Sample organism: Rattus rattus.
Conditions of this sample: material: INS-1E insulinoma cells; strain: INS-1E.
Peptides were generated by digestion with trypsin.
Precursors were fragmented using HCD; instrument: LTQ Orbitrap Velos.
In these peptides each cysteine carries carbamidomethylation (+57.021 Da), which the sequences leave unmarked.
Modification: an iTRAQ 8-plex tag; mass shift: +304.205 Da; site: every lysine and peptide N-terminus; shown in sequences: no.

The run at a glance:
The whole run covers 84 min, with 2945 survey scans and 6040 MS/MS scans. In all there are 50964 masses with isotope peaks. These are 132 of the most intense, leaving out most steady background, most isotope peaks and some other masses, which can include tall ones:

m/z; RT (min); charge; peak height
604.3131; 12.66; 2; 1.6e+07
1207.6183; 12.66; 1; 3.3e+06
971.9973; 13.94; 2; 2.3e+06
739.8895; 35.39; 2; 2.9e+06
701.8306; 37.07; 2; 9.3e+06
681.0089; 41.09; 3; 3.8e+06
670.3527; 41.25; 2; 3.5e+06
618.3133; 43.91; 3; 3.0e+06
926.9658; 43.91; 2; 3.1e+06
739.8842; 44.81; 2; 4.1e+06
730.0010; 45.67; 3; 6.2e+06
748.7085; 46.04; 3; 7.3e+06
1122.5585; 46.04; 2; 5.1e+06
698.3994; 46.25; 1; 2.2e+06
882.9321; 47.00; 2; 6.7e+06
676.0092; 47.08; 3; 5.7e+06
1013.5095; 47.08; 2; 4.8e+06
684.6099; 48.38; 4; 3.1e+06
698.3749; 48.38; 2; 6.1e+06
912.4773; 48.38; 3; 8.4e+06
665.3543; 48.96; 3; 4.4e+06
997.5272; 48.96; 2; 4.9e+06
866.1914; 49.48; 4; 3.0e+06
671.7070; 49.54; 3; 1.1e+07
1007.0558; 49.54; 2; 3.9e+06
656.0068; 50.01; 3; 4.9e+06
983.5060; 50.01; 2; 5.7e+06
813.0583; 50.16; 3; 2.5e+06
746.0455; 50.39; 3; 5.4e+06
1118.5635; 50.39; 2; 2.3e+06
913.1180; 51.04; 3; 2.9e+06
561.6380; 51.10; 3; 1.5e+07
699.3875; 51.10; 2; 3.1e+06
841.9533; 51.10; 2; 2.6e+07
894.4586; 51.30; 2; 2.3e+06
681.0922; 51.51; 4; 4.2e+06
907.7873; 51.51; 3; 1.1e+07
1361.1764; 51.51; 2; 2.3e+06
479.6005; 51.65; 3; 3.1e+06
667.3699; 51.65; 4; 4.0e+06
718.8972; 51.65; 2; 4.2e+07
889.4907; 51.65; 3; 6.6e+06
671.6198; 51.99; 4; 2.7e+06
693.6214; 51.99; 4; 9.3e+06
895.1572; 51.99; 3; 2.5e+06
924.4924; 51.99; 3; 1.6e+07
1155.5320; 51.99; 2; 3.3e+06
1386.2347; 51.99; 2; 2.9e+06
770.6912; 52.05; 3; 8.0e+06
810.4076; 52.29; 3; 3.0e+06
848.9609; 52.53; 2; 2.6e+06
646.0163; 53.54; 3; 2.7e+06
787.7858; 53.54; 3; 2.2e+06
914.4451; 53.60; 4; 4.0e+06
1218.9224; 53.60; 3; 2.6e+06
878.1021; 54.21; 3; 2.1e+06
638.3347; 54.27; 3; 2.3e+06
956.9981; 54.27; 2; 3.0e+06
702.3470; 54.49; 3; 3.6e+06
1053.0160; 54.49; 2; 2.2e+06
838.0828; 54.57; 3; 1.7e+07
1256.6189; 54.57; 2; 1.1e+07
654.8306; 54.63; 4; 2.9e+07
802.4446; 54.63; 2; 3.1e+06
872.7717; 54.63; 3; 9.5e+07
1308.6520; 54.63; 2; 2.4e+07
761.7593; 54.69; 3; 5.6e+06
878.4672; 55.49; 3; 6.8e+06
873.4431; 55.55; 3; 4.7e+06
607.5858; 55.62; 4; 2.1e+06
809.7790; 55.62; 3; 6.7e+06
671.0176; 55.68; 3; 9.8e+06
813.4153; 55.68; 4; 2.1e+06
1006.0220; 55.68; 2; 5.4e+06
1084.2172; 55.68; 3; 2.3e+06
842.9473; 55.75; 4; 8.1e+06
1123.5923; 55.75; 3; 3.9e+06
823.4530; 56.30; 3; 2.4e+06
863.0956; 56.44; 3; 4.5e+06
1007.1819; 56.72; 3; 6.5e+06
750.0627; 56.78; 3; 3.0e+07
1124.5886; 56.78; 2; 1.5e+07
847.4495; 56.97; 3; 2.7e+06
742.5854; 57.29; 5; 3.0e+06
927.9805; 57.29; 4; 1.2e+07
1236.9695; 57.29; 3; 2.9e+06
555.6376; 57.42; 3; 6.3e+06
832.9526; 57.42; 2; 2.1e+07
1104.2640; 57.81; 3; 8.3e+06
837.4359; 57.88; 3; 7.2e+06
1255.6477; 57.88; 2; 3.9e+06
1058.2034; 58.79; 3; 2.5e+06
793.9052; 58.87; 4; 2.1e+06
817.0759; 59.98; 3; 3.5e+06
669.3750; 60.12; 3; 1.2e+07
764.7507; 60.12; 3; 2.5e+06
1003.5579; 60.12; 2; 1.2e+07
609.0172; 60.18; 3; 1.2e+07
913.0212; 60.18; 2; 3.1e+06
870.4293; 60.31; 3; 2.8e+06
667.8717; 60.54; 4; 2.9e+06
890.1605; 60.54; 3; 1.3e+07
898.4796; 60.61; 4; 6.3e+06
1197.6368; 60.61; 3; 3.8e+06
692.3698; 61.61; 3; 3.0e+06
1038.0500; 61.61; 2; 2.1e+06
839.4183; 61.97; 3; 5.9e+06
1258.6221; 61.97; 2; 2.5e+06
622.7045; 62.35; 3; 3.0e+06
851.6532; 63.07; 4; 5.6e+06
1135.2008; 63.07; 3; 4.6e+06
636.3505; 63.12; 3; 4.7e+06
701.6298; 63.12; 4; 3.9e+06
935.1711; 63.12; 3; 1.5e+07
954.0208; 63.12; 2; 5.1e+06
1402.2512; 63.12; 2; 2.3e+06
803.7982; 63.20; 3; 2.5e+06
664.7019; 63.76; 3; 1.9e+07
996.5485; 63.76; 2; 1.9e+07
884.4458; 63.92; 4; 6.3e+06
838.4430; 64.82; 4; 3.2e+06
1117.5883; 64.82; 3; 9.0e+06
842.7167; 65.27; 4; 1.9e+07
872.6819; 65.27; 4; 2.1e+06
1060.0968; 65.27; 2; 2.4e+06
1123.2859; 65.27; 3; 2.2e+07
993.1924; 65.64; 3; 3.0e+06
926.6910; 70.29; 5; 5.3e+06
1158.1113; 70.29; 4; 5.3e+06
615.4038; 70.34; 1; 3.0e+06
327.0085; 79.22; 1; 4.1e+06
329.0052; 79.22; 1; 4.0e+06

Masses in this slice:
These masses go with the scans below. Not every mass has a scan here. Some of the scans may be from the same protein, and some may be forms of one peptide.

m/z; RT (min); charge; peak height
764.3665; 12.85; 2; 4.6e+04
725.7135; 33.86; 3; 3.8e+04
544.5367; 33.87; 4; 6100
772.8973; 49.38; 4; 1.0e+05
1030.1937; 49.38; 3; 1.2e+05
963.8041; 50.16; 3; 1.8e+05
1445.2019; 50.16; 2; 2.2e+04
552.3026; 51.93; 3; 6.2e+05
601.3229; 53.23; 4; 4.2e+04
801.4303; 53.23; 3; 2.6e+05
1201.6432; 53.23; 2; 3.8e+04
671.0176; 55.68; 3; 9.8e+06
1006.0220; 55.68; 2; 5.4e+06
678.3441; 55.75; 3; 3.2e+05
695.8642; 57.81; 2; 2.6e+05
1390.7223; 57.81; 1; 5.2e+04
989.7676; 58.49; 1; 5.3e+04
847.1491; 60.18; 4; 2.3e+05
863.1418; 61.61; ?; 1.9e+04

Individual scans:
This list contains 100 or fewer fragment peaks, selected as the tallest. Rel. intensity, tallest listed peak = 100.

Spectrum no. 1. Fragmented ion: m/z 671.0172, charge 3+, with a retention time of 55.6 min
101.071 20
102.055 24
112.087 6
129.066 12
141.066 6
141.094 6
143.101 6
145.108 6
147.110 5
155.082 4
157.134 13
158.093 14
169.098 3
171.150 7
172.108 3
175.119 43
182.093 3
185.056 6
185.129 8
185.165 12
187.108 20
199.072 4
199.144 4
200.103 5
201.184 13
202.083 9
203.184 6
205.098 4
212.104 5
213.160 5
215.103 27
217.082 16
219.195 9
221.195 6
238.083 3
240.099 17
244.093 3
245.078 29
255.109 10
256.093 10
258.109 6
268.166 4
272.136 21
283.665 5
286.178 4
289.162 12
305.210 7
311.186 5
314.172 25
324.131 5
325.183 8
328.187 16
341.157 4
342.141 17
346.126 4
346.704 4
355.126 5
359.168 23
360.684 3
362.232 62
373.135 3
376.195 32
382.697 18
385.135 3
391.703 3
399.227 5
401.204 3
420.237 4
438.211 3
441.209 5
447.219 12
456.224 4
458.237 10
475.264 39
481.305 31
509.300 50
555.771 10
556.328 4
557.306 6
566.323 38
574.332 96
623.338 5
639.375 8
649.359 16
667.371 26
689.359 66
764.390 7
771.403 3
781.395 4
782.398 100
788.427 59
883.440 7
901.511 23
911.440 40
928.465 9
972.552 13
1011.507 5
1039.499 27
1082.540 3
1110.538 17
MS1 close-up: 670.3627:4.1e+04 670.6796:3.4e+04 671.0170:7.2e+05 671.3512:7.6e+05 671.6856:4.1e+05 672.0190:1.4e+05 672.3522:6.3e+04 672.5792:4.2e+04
Suggested sequence: GFGTDEQAIVDVVSNR
Estimated confidence: near certain, 99%
Protein: Annexin (Anxa7, F7F6D1, Rattus norvegicus)
Peak labels: 175.119 y1 +R | 289.162 y2 +N | 376.195 y3 +S | 475.264 y4 +V | 574.332 y5 +V | 689.359 y6 +D | 788.427 y7 +V | 901.511 y8 +I | 972.552 y9 +A | 362.232 b1 +G | 509.300 b2 +F | 566.323 b3 +G | 667.371 b4 +T | 782.398 b5 +D | 911.440 b6 +E | 1039.499 b7 +Q | 1110.538 b8 +A | 158.093 y1-NH3 | 272.136 y2-NH3 | 359.168 y3-NH3 | 458.237 y4-NH3 | 557.306 y5-NH3 | 771.403 y7-NH3 | 649.359 b4-H2O | 764.390 b5-H2O | 481.305 a2 | 639.375 a4 | 883.440 a6 | 1011.507 a7 | 1082.540 a8 | 157.134 AI-CO internal | 169.098 VS-H2O internal | 171.150 VV-CO internal | 172.108 QA-CO internal | 185.129 AI internal | 185.165 IV-CO internal | 187.108 VS internal | 199.072 TD-H2O internal | 199.144 VV internal | 200.103 QA internal | 202.083 SN internal | 205.098 FG internal | 213.160 IV internal | 215.103 VD internal | 217.082 TD internal | 240.099 EQ-H2O internal | 245.078 DE internal | 258.109 EQ internal | 268.166 VVS-H2O internal | 286.178 VVS internal | 314.172 VDV internal | 328.187 IVD internal | 346.126 TDE internal | 355.126 DEQ-H2O internal | 373.135 DEQ internal | 399.227 AIVD internal | 401.204 DVVS internal | 101.071 Q immonium | 102.055 E immonium | 112.087 R-NH3 immonium | 305.210 whole tag

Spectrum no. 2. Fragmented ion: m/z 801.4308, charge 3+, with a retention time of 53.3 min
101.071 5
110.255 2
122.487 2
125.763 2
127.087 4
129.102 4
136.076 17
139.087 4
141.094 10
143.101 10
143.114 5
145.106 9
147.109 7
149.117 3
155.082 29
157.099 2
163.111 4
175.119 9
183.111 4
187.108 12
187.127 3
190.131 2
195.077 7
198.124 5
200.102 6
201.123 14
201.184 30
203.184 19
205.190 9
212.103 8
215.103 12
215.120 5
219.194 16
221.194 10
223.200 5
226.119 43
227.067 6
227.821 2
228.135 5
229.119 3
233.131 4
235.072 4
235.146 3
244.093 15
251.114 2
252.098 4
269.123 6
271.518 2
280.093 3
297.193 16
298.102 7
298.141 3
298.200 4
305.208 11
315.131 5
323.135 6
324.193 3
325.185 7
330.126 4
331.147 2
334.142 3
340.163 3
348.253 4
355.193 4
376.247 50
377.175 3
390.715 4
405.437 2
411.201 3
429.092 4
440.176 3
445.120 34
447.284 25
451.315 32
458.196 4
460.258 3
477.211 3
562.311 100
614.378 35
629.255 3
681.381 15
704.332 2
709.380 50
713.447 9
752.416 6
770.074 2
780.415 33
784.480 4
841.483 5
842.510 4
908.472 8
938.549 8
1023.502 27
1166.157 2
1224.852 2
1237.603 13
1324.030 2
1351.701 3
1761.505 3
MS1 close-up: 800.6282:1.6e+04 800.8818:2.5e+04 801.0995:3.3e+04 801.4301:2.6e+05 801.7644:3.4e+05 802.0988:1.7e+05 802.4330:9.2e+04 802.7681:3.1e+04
Suggested sequence: AADFAQDVDINPGAVYK
Estimated confidence: near certain, 99%
Protein: Zinc finger protein 462 (Zfp462, A0ABK0LIX2, Rattus norvegicus)
Peak labels: 451.315 y1 +K | 614.378 y2 +Y | 713.447 y3 +V | 784.480 y4 +A | 938.549 y6 +PG | 376.247 b1 +A | 447.284 b2 +A | 562.311 b3 +D | 709.380 b4 +F | 780.415 b5 +A | 908.472 b6 +Q | 1023.502 b7 +D | 1237.603 b9 +VD | 681.381 y10-H2O++ | 348.253 a1 | 752.416 a5 | 127.087 PG-CO internal | 155.082 PG internal | 187.108 DV-CO internal | 200.102 AQ internal | 201.123 DI-CO internal | 212.103 NP internal | 215.103 DV internal | 226.119 PGA internal | 228.135 IN internal | 229.119 DI internal | 244.093 QD internal | 269.123 NPG internal | 315.131 AQD internal | 325.185 INP internal | 330.126 DVD internal | 334.142 ADF internal | 340.163 NPGA internal | 101.071 Q immonium | 136.076 Y immonium | 305.208 whole tag

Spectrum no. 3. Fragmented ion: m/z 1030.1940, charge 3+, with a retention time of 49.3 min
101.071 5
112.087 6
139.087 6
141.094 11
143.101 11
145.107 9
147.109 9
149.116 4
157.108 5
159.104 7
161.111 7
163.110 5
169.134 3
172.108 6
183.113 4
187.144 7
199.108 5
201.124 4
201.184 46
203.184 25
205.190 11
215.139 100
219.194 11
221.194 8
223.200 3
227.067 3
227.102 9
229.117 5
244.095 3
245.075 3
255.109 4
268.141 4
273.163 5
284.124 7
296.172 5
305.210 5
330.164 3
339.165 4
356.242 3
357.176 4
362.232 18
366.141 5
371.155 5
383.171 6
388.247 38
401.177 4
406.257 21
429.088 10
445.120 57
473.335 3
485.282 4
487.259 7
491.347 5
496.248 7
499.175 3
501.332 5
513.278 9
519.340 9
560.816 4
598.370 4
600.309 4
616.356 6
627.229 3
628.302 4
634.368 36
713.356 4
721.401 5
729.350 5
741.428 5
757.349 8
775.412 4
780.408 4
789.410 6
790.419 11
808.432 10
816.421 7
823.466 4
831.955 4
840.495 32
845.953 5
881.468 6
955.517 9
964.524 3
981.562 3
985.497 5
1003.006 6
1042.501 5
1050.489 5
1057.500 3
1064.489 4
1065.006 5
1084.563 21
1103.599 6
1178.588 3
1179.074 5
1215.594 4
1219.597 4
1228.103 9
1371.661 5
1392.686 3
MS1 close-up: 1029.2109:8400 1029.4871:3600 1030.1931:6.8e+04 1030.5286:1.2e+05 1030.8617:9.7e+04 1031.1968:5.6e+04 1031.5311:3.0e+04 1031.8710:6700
Suggested sequence: TLDSSVGRPEGSSLAQDEDRQVELPV
Estimated confidence: near certain, 99%
Protein: Macrophage colony-stimulating factor 1 (Csf1, Q8JZQ0, Rattus norvegicus)
Peak labels: 215.139 y2 +PV | 840.495 y7 | 955.517 y8 +D | 1084.563 y9 +E | 1228.103 y23++ | 406.257 b1 +T | 519.340 b2 +L | 634.368 b3 +D | 721.401 b4 +S | 808.432 b5 +S | 964.524 b7 +VG | 560.816 b8++ +R | 789.410 b13++ | 845.953 b14++ +L | 881.468 b15++ +A | 1003.006 b17++ +QD | 823.466 y7-NH3 | 1219.597 y23-NH3++ | 501.332 b2-H2O | 616.356 b3-H2O | 790.419 b5-H2O | 1103.599 b8-NH3 | 780.408 b13-H2O++ | 491.347 a2 | 284.124 PEG internal | 339.165 QVE-H2O internal | 357.176 QVE internal | 371.155 PEGS internal | 383.171 EDR-H2O internal | 401.177 EDR internal | 513.278 RQVE internal | 101.071 Q immonium | 112.087 R-NH3 immonium | 305.210 whole tag

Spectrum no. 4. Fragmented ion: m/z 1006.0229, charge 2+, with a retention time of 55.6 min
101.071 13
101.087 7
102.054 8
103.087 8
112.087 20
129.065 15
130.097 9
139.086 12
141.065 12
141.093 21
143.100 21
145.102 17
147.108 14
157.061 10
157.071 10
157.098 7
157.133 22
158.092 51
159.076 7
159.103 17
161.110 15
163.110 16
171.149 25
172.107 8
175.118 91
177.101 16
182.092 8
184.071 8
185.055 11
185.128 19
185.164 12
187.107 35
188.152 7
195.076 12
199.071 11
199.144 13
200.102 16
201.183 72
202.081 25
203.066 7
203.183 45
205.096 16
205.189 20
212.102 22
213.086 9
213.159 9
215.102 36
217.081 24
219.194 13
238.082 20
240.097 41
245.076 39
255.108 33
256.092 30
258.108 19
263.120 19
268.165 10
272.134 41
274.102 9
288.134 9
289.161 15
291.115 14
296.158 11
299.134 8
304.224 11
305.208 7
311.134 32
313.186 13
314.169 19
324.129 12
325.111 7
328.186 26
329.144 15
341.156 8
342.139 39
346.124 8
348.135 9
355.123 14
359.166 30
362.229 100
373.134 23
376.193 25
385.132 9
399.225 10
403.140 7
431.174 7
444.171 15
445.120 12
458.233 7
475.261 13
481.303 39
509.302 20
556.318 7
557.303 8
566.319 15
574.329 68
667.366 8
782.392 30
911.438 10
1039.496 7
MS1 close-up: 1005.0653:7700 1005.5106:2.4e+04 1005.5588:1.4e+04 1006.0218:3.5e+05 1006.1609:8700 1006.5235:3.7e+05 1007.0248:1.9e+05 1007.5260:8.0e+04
The same neutral mass as scan 1, at another charge and at about the same time. Recurring here: scan 1's b5, b6, b7, y1, y2, y3, y4 and y5.
Suggested sequence: GFGTDEQAIVDVVSNR
Estimated confidence: near certain, 99%
Protein: Annexin (Anxa7, F7F6D1, Rattus norvegicus)
Peak labels: 175.118 y1 +R | 289.161 y2 +N | 376.193 y3 +S | 475.261 y4 +V | 574.329 y5 +V | 362.229 b1 +G | 509.302 b2 +F | 566.319 b3 +G | 667.366 b4 +T | 782.392 b5 +D | 911.438 b6 +E | 1039.496 b7 +Q | 158.092 y1-NH3 | 272.134 y2-NH3 | 359.166 y3-NH3 | 458.233 y4-NH3 | 556.318 y5-H2O | 557.303 y5-NH3 | 481.303 a2 | 256.092 GTD-H2O internal | 274.102 GTD internal | 311.134 EQA-H2O internal | 313.186 QAI internal | 314.169 VDV internal | 328.186 IVD internal | 329.144 EQA internal | 346.124 TDE internal | 355.123 DEQ-H2O internal | 373.134 DEQ internal | 399.225 AIVD internal | 403.140 GTDE internal | 444.171 DEQA internal | 101.071 Q immonium | 102.054 E immonium | 112.087 R-NH3 immonium | 305.208 whole tag

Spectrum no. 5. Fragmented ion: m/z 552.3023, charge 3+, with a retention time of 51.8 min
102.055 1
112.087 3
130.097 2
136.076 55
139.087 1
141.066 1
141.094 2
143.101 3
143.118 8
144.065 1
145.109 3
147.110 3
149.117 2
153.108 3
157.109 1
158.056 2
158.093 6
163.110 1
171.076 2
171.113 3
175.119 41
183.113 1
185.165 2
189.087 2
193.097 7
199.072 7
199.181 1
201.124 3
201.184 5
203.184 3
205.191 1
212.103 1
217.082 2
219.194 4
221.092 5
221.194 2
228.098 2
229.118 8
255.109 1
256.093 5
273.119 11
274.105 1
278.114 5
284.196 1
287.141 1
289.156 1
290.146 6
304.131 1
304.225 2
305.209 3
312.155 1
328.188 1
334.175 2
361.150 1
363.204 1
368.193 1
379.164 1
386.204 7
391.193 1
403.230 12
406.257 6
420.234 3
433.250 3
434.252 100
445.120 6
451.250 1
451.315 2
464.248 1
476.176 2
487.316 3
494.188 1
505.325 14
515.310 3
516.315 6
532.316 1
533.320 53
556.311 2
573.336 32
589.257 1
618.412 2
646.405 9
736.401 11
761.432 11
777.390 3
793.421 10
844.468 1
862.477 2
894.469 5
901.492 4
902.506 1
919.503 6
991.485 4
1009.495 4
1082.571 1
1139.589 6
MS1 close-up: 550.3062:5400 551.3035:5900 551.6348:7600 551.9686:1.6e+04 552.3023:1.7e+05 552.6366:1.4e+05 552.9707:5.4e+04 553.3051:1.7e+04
Suggested sequence: EVIDTGYGILDR
Estimated confidence: near certain, 99%
Protein: Protein canopy homolog 3 (Cnpy3, G3V828, Rattus norvegicus)
Peak labels: 175.119 y1 +R | 290.146 y2 +D | 403.230 y3 +L | 516.315 y4 +I | 573.336 y5 +G | 736.401 y6 +Y | 793.421 y7 +G | 894.469 y8 +T | 1009.495 y9 +D | 434.252 b1 +E | 533.320 b2 +V | 646.405 b3 +I | 761.432 b4 +D | 862.477 b5 +T | 919.503 b6 +G | 1082.571 b7 +Y | 1139.589 b8 +G | 157.109 y1-H2O | 158.093 y1-NH3 | 273.119 y2-NH3 | 386.204 y3-NH3 | 556.311 y5-NH3 | 991.485 y9-H2O | 515.310 b2-H2O | 844.468 b5-H2O | 901.492 b6-H2O | 406.257 a1 | 505.325 a2 | 618.412 a3 | 143.118 GI-CO internal | 171.113 GI internal | 189.087 DT-CO internal | 193.097 GY-CO internal | 199.072 DT-H2O internal | 201.124 ID-CO internal | 217.082 DT internal | 221.092 GY internal | 229.118 ID internal | 256.093 DTG-H2O internal | 274.105 DTG internal | 278.114 GYG internal | 284.196 GIL internal | 328.188 VID internal | 334.175 YGI internal | 379.164 TGYG internal | 391.193 GYGI internal | 102.055 E immonium | 112.087 R-NH3 immonium | 136.076 Y immonium | 305.209 whole tag | 902.506 b6-H2O isotope

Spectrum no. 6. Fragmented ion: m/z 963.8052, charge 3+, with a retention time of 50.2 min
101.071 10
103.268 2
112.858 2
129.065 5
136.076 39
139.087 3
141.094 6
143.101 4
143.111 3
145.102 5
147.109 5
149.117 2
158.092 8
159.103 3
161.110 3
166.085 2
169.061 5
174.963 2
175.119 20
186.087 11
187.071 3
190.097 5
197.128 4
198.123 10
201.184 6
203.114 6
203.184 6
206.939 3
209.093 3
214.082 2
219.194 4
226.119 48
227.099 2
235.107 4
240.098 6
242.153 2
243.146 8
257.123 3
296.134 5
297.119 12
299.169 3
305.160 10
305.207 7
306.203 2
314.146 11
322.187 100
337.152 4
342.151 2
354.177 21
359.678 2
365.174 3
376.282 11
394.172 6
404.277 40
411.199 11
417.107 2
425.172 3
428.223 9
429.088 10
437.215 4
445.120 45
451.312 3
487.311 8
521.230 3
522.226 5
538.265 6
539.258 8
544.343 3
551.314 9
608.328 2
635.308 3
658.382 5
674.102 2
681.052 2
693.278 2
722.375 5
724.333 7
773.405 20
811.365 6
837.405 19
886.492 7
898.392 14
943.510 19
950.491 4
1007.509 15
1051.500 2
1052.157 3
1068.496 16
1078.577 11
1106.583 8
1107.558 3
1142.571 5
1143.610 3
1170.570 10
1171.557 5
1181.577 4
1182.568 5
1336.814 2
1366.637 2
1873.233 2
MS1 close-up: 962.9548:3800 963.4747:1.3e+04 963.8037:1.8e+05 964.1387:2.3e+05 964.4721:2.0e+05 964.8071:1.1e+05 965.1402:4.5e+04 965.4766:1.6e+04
Suggested sequence: VM(ox)GNDLGYPQQGQLGLSSGETDFR
Estimated confidence: near certain, 99%
Protein: Glucocorticoid receptor (Nr3c1, P06536, Rattus norvegicus)
Peak labels: 175.119 y1 +R | 322.187 y2 +F | 437.215 y3 +D | 538.265 y4 +T | 724.333 y6 +GE | 811.365 y7 +S | 898.392 y8 +S | 1068.496 y10 +GL | 1181.577 y11 +L | 1366.637 y13 +GQ | 404.277 b1 +V | 551.314 b2 +M(ox) | 608.328 b3 +G | 722.375 b4 +N | 837.405 b5 +D | 950.491 b6 +L | 1007.509 b7 +G | 1170.570 b8 +Y | 158.092 y1-NH3 | 305.160 y2-NH3 | 521.230 y4-NH3 | 487.311 b2-CH4SO | 544.343 b3-CH4SO | 658.382 b4-CH4SO | 773.405 b5-CH4SO | 886.492 b6-CH4SO | 943.510 b7-CH4SO | 1106.583 b8-CH4SO | 376.282 a1 | 1142.571 a8 | 169.061 GE-H2O internal | 186.087 QG internal | 187.071 GE internal | 198.123 PQ-CO internal | 226.119 PQ internal | 242.153 QL internal | 257.123 QQ internal | 299.169 GQL internal | 314.146 QQG internal | 354.177 PQQ internal | 411.199 PQQG internal | 539.258 PQQGQ internal | 101.071 Q immonium | 136.076 Y immonium | 305.207 whole tag | 1171.557 b8 isotope | 1182.568 y11 isotope

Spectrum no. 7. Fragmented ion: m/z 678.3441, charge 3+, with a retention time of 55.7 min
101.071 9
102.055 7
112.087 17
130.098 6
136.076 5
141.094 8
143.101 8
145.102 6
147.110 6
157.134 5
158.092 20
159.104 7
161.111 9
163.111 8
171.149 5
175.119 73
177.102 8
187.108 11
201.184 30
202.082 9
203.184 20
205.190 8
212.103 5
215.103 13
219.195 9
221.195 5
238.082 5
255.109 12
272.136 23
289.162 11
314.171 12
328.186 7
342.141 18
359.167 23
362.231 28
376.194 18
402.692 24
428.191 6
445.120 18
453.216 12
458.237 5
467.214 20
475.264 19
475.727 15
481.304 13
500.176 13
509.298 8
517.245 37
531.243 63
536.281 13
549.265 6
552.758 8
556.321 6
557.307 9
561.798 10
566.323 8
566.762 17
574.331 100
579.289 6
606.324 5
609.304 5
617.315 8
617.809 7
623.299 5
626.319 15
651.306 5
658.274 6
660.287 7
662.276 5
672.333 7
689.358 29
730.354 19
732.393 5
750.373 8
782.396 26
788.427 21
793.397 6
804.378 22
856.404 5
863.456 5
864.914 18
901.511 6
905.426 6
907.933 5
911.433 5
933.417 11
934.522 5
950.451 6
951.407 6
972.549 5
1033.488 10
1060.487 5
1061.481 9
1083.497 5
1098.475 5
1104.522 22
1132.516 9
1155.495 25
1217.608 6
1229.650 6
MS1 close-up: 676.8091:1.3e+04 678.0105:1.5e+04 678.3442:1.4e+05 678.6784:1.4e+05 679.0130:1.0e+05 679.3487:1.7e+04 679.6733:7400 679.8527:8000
Relative to scan 4, the neutral mass is about 21.98 Da heavier. The peaks in common include scan 4's b1, b2, b3, y1, y2, y3, y4 and y5. Shifted by that mass: scan 4's b5 to 804.378, b6 to 933.417, b7 to 1061.481.
Suggested sequence: GFGTDEQAIVDVVSNR with a sodium ion in place of a proton (+21.982 Da); the site is not settled
Estimated confidence: very likely, 90%
Protein: Annexin (Anxa7, F7F6D1, Rattus norvegicus)
Peak labels: 175.119 y1 +R | 289.162 y2 +N | 376.194 y3 +S | 475.264 y4 +V | 574.331 y5 +V | 689.358 y6 +D | 788.427 y7 +V | 901.511 y8 +I | 972.549 y9 +A | 1229.650 y11 +EQ | 362.231 b1 +G | 509.298 b2 +F | 566.323 b3 +G | 804.378 b5 +TD(na) | 933.417 b6 +E | 1061.481 b7 +Q | 1132.516 b8 +A | 158.092 y1-NH3 | 272.136 y2-NH3 | 359.167 y3-NH3 | 458.237 y4-NH3 | 556.321 y5-H2O | 557.307 y5-NH3 | 606.324 y11-H2O++ | 481.304 a2 | 905.426 a6 | 1033.488 a7 | 1104.522 a8 | 314.171 VDV internal | 328.186 IVD internal | 101.071 Q immonium | 102.055 E immonium | 112.087 R-NH3 immonium

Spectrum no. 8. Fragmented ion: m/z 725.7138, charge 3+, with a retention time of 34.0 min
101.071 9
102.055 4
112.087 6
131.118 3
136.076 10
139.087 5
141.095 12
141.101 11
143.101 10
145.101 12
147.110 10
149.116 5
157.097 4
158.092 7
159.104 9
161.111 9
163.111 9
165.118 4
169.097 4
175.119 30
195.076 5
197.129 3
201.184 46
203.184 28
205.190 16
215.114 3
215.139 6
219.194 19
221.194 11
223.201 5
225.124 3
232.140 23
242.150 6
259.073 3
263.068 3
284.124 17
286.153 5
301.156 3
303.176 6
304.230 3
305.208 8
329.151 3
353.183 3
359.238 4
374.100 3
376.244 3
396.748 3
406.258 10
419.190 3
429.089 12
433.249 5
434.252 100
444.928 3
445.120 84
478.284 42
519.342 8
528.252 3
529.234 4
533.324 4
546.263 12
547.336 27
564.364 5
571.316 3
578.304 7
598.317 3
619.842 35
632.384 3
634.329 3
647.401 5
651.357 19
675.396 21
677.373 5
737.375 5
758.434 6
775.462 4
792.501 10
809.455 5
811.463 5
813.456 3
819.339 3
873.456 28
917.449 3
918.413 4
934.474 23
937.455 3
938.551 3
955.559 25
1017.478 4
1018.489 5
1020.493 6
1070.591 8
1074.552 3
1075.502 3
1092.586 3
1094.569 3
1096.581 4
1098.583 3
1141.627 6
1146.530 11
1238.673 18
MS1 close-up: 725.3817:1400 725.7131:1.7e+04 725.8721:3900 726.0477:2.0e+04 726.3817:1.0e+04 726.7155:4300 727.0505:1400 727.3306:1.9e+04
Suggested sequence: ELQM(ox)DPADYGKQR
Estimated confidence: near certain, 99%
Protein: Protein GOLM2 (Golm2, D3ZW58, Rattus norvegicus)
Peak labels: 175.119 y1 +R | 303.176 y2 +Q | 792.501 y4 +GK | 396.748 y4++ | 955.559 y5 +Y | 478.284 y5++ | 1070.591 y6 +D | 1141.627 y7 +A | 571.316 y7++ | 1238.673 y8 +P | 619.842 y8++ | 434.252 b1 +E | 547.336 b2 +L | 675.396 b3 +Q | 937.455 b5 +M(ox)D | 158.092 y1-NH3 | 286.153 y2-NH3 | 775.462 y4-NH3 | 938.551 y5-NH3 | 758.434 b4-CH4SO | 873.456 b5-CH4SO | 1017.478 b6-NH3 | 406.258 a1 | 519.342 a2 | 647.401 a3 | 284.124 DPA internal | 101.071 Q immonium | 102.055 E immonium | 112.087 R-NH3 immonium | 136.076 Y immonium | 305.208 whole tag | 1018.489 b6-NH3 isotope

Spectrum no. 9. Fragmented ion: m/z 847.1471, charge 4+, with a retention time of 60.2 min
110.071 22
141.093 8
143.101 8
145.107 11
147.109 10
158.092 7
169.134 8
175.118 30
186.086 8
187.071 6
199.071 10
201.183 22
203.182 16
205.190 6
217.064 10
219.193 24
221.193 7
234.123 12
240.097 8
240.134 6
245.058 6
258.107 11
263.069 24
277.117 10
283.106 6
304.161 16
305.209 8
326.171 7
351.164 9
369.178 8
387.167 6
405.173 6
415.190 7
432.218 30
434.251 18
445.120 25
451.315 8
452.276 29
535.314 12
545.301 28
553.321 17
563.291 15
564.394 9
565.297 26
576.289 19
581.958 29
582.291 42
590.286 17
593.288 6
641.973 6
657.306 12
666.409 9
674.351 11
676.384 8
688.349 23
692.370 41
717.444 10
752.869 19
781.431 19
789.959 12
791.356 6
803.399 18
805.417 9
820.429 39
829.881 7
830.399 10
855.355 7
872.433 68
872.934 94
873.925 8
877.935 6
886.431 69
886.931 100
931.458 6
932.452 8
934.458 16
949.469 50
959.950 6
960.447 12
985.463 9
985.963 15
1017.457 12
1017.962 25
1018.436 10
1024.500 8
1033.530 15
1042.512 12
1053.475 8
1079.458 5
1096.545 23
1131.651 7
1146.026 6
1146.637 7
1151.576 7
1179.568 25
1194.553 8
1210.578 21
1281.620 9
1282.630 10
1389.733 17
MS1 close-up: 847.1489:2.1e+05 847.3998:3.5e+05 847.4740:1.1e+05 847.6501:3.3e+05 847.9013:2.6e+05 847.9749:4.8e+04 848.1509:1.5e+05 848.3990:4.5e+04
Suggested sequence: no confident match

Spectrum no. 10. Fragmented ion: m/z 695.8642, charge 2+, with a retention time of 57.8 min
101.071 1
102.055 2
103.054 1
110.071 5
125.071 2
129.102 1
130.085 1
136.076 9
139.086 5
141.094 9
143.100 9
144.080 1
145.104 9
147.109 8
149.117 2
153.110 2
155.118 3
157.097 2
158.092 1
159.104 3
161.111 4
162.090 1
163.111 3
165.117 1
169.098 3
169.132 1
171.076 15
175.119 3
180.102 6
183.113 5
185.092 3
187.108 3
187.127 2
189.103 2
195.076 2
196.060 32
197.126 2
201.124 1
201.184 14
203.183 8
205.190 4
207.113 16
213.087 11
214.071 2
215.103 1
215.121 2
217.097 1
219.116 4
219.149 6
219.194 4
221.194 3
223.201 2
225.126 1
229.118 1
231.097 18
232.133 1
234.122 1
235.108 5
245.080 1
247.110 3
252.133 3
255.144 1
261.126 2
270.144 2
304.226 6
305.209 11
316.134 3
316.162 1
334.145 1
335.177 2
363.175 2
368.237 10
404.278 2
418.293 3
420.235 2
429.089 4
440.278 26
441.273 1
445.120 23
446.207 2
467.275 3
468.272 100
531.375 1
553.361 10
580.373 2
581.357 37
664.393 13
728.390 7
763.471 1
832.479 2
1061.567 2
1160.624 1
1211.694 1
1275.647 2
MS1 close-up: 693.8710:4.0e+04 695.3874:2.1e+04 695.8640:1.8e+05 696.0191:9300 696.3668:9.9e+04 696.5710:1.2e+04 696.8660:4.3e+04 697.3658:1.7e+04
Suggested sequence: YIM(ox)VSFVDP
Estimated confidence: near certain, 99%
Protein: Multifunctional procollagen lysine hydroxylase and glycosyltransferase LH3 (Plod3, Q5U367, Rattus norvegicus)
Peak labels: 231.097 y2 +DP | 468.272 b1 +Y | 581.357 b2 +I | 728.390 b3 +M(ox) | 1061.567 b6 +VSF | 1160.624 b7 +V | 1275.647 b8 +D | 213.087 y2-H2O | 664.393 b3-CH4SO | 763.471 b4-CH4SO | 440.278 a1 | 553.361 a2 | 316.134 M(ox)VS-H2O internal | 334.145 M(ox)VS internal | 136.076 Y immonium | 305.209 whole tag | 441.273 a1 isotope

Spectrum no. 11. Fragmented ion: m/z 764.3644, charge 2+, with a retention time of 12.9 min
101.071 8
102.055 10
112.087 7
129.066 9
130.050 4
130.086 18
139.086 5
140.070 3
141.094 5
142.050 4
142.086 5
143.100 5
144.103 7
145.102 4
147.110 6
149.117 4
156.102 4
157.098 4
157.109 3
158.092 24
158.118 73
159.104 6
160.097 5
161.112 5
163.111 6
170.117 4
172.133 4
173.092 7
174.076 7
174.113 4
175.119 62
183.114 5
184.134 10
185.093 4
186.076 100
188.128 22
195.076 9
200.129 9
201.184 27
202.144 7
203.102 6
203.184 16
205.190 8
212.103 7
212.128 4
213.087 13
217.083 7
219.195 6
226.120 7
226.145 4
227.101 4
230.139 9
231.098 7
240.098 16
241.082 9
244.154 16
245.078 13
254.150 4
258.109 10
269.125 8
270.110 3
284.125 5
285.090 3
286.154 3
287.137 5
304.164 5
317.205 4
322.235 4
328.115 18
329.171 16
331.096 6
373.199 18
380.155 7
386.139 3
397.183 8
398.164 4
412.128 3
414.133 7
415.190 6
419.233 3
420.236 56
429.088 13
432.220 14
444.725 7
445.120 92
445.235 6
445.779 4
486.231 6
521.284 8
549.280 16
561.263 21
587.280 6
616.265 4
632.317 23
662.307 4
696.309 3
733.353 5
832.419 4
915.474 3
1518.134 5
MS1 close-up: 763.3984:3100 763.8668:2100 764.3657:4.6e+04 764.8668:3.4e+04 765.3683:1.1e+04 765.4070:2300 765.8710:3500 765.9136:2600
Suggested sequence: DEM(ox)VATEQER
Estimated confidence: near certain, 99%
Protein: Sarcoplasmic/endoplasmic reticulum calcium ATPase 2 (Atp2a2, P11507, Rattus norvegicus)
Peak labels: 175.119 y1 +R | 304.164 y2 +E | 432.220 y3 +Q | 561.263 y4 +E | 662.307 y5 +T | 733.353 y6 +A | 832.419 y7 +V | 420.236 b1 +D | 549.280 b2 +E | 696.309 b3 +M(ox) | 157.109 y1-H2O | 158.092 y1-NH3 | 286.154 y2-H2O | 287.137 y2-NH3 | 415.190 y3-NH3 | 632.317 b3-CH4SO | 521.284 a2 | 101.071 Q immonium | 102.055 E immonium | 112.087 R-NH3 immonium

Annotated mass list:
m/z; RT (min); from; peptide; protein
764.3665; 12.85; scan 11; DEM(ox)VATEQER; Atp2a2
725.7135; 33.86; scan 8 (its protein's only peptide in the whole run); ELQM(ox)DPADYGKQR; Golm2 (rests on one peptide)
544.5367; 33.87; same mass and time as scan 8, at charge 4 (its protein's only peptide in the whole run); ELQM(ox)DPADYGKQR; Golm2 (rests on one peptide)
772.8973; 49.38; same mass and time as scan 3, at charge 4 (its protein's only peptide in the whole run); TLDSSVGRPEGSSLAQDEDRQVELPV; Csf1 (rests on one peptide)
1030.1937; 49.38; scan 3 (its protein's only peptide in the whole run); TLDSSVGRPEGSSLAQDEDRQVELPV; Csf1 (rests on one peptide)
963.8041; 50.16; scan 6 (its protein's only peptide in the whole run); VM(ox)GNDLGYPQQGQLGLSSGETDFR; Nr3c1 (rests on one peptide)
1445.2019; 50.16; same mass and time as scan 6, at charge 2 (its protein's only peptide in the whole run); VM(ox)GNDLGYPQQGQLGLSSGETDFR; Nr3c1 (rests on one peptide)
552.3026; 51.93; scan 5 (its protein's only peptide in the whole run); EVIDTGYGILDR; Cnpy3 (rests on one peptide)
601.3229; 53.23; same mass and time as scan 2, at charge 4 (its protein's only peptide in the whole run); AADFAQDVDINPGAVYK; Zfp462 (rests on one peptide)
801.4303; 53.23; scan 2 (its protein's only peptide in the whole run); AADFAQDVDINPGAVYK; Zfp462 (rests on one peptide)
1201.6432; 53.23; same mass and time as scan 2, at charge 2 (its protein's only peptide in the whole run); AADFAQDVDINPGAVYK; Zfp462 (rests on one peptide)
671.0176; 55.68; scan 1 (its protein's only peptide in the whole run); GFGTDEQAIVDVVSNR; Anxa7 (rests on one peptide)
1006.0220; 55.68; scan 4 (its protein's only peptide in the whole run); GFGTDEQAIVDVVSNR; Anxa7 (rests on one peptide)
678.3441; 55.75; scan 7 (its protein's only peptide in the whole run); GFGTDEQAIVDVVSNR + a sodium ion in place of a proton (+21.982 Da) (site open); Anxa7 (rests on one peptide)
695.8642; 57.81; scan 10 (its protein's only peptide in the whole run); YIM(ox)VSFVDP; Plod3 (rests on one peptide)
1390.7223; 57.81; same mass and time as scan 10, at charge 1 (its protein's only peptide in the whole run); YIM(ox)VSFVDP; Plod3 (rests on one peptide)
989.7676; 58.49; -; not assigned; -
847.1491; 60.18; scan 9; not assigned; -
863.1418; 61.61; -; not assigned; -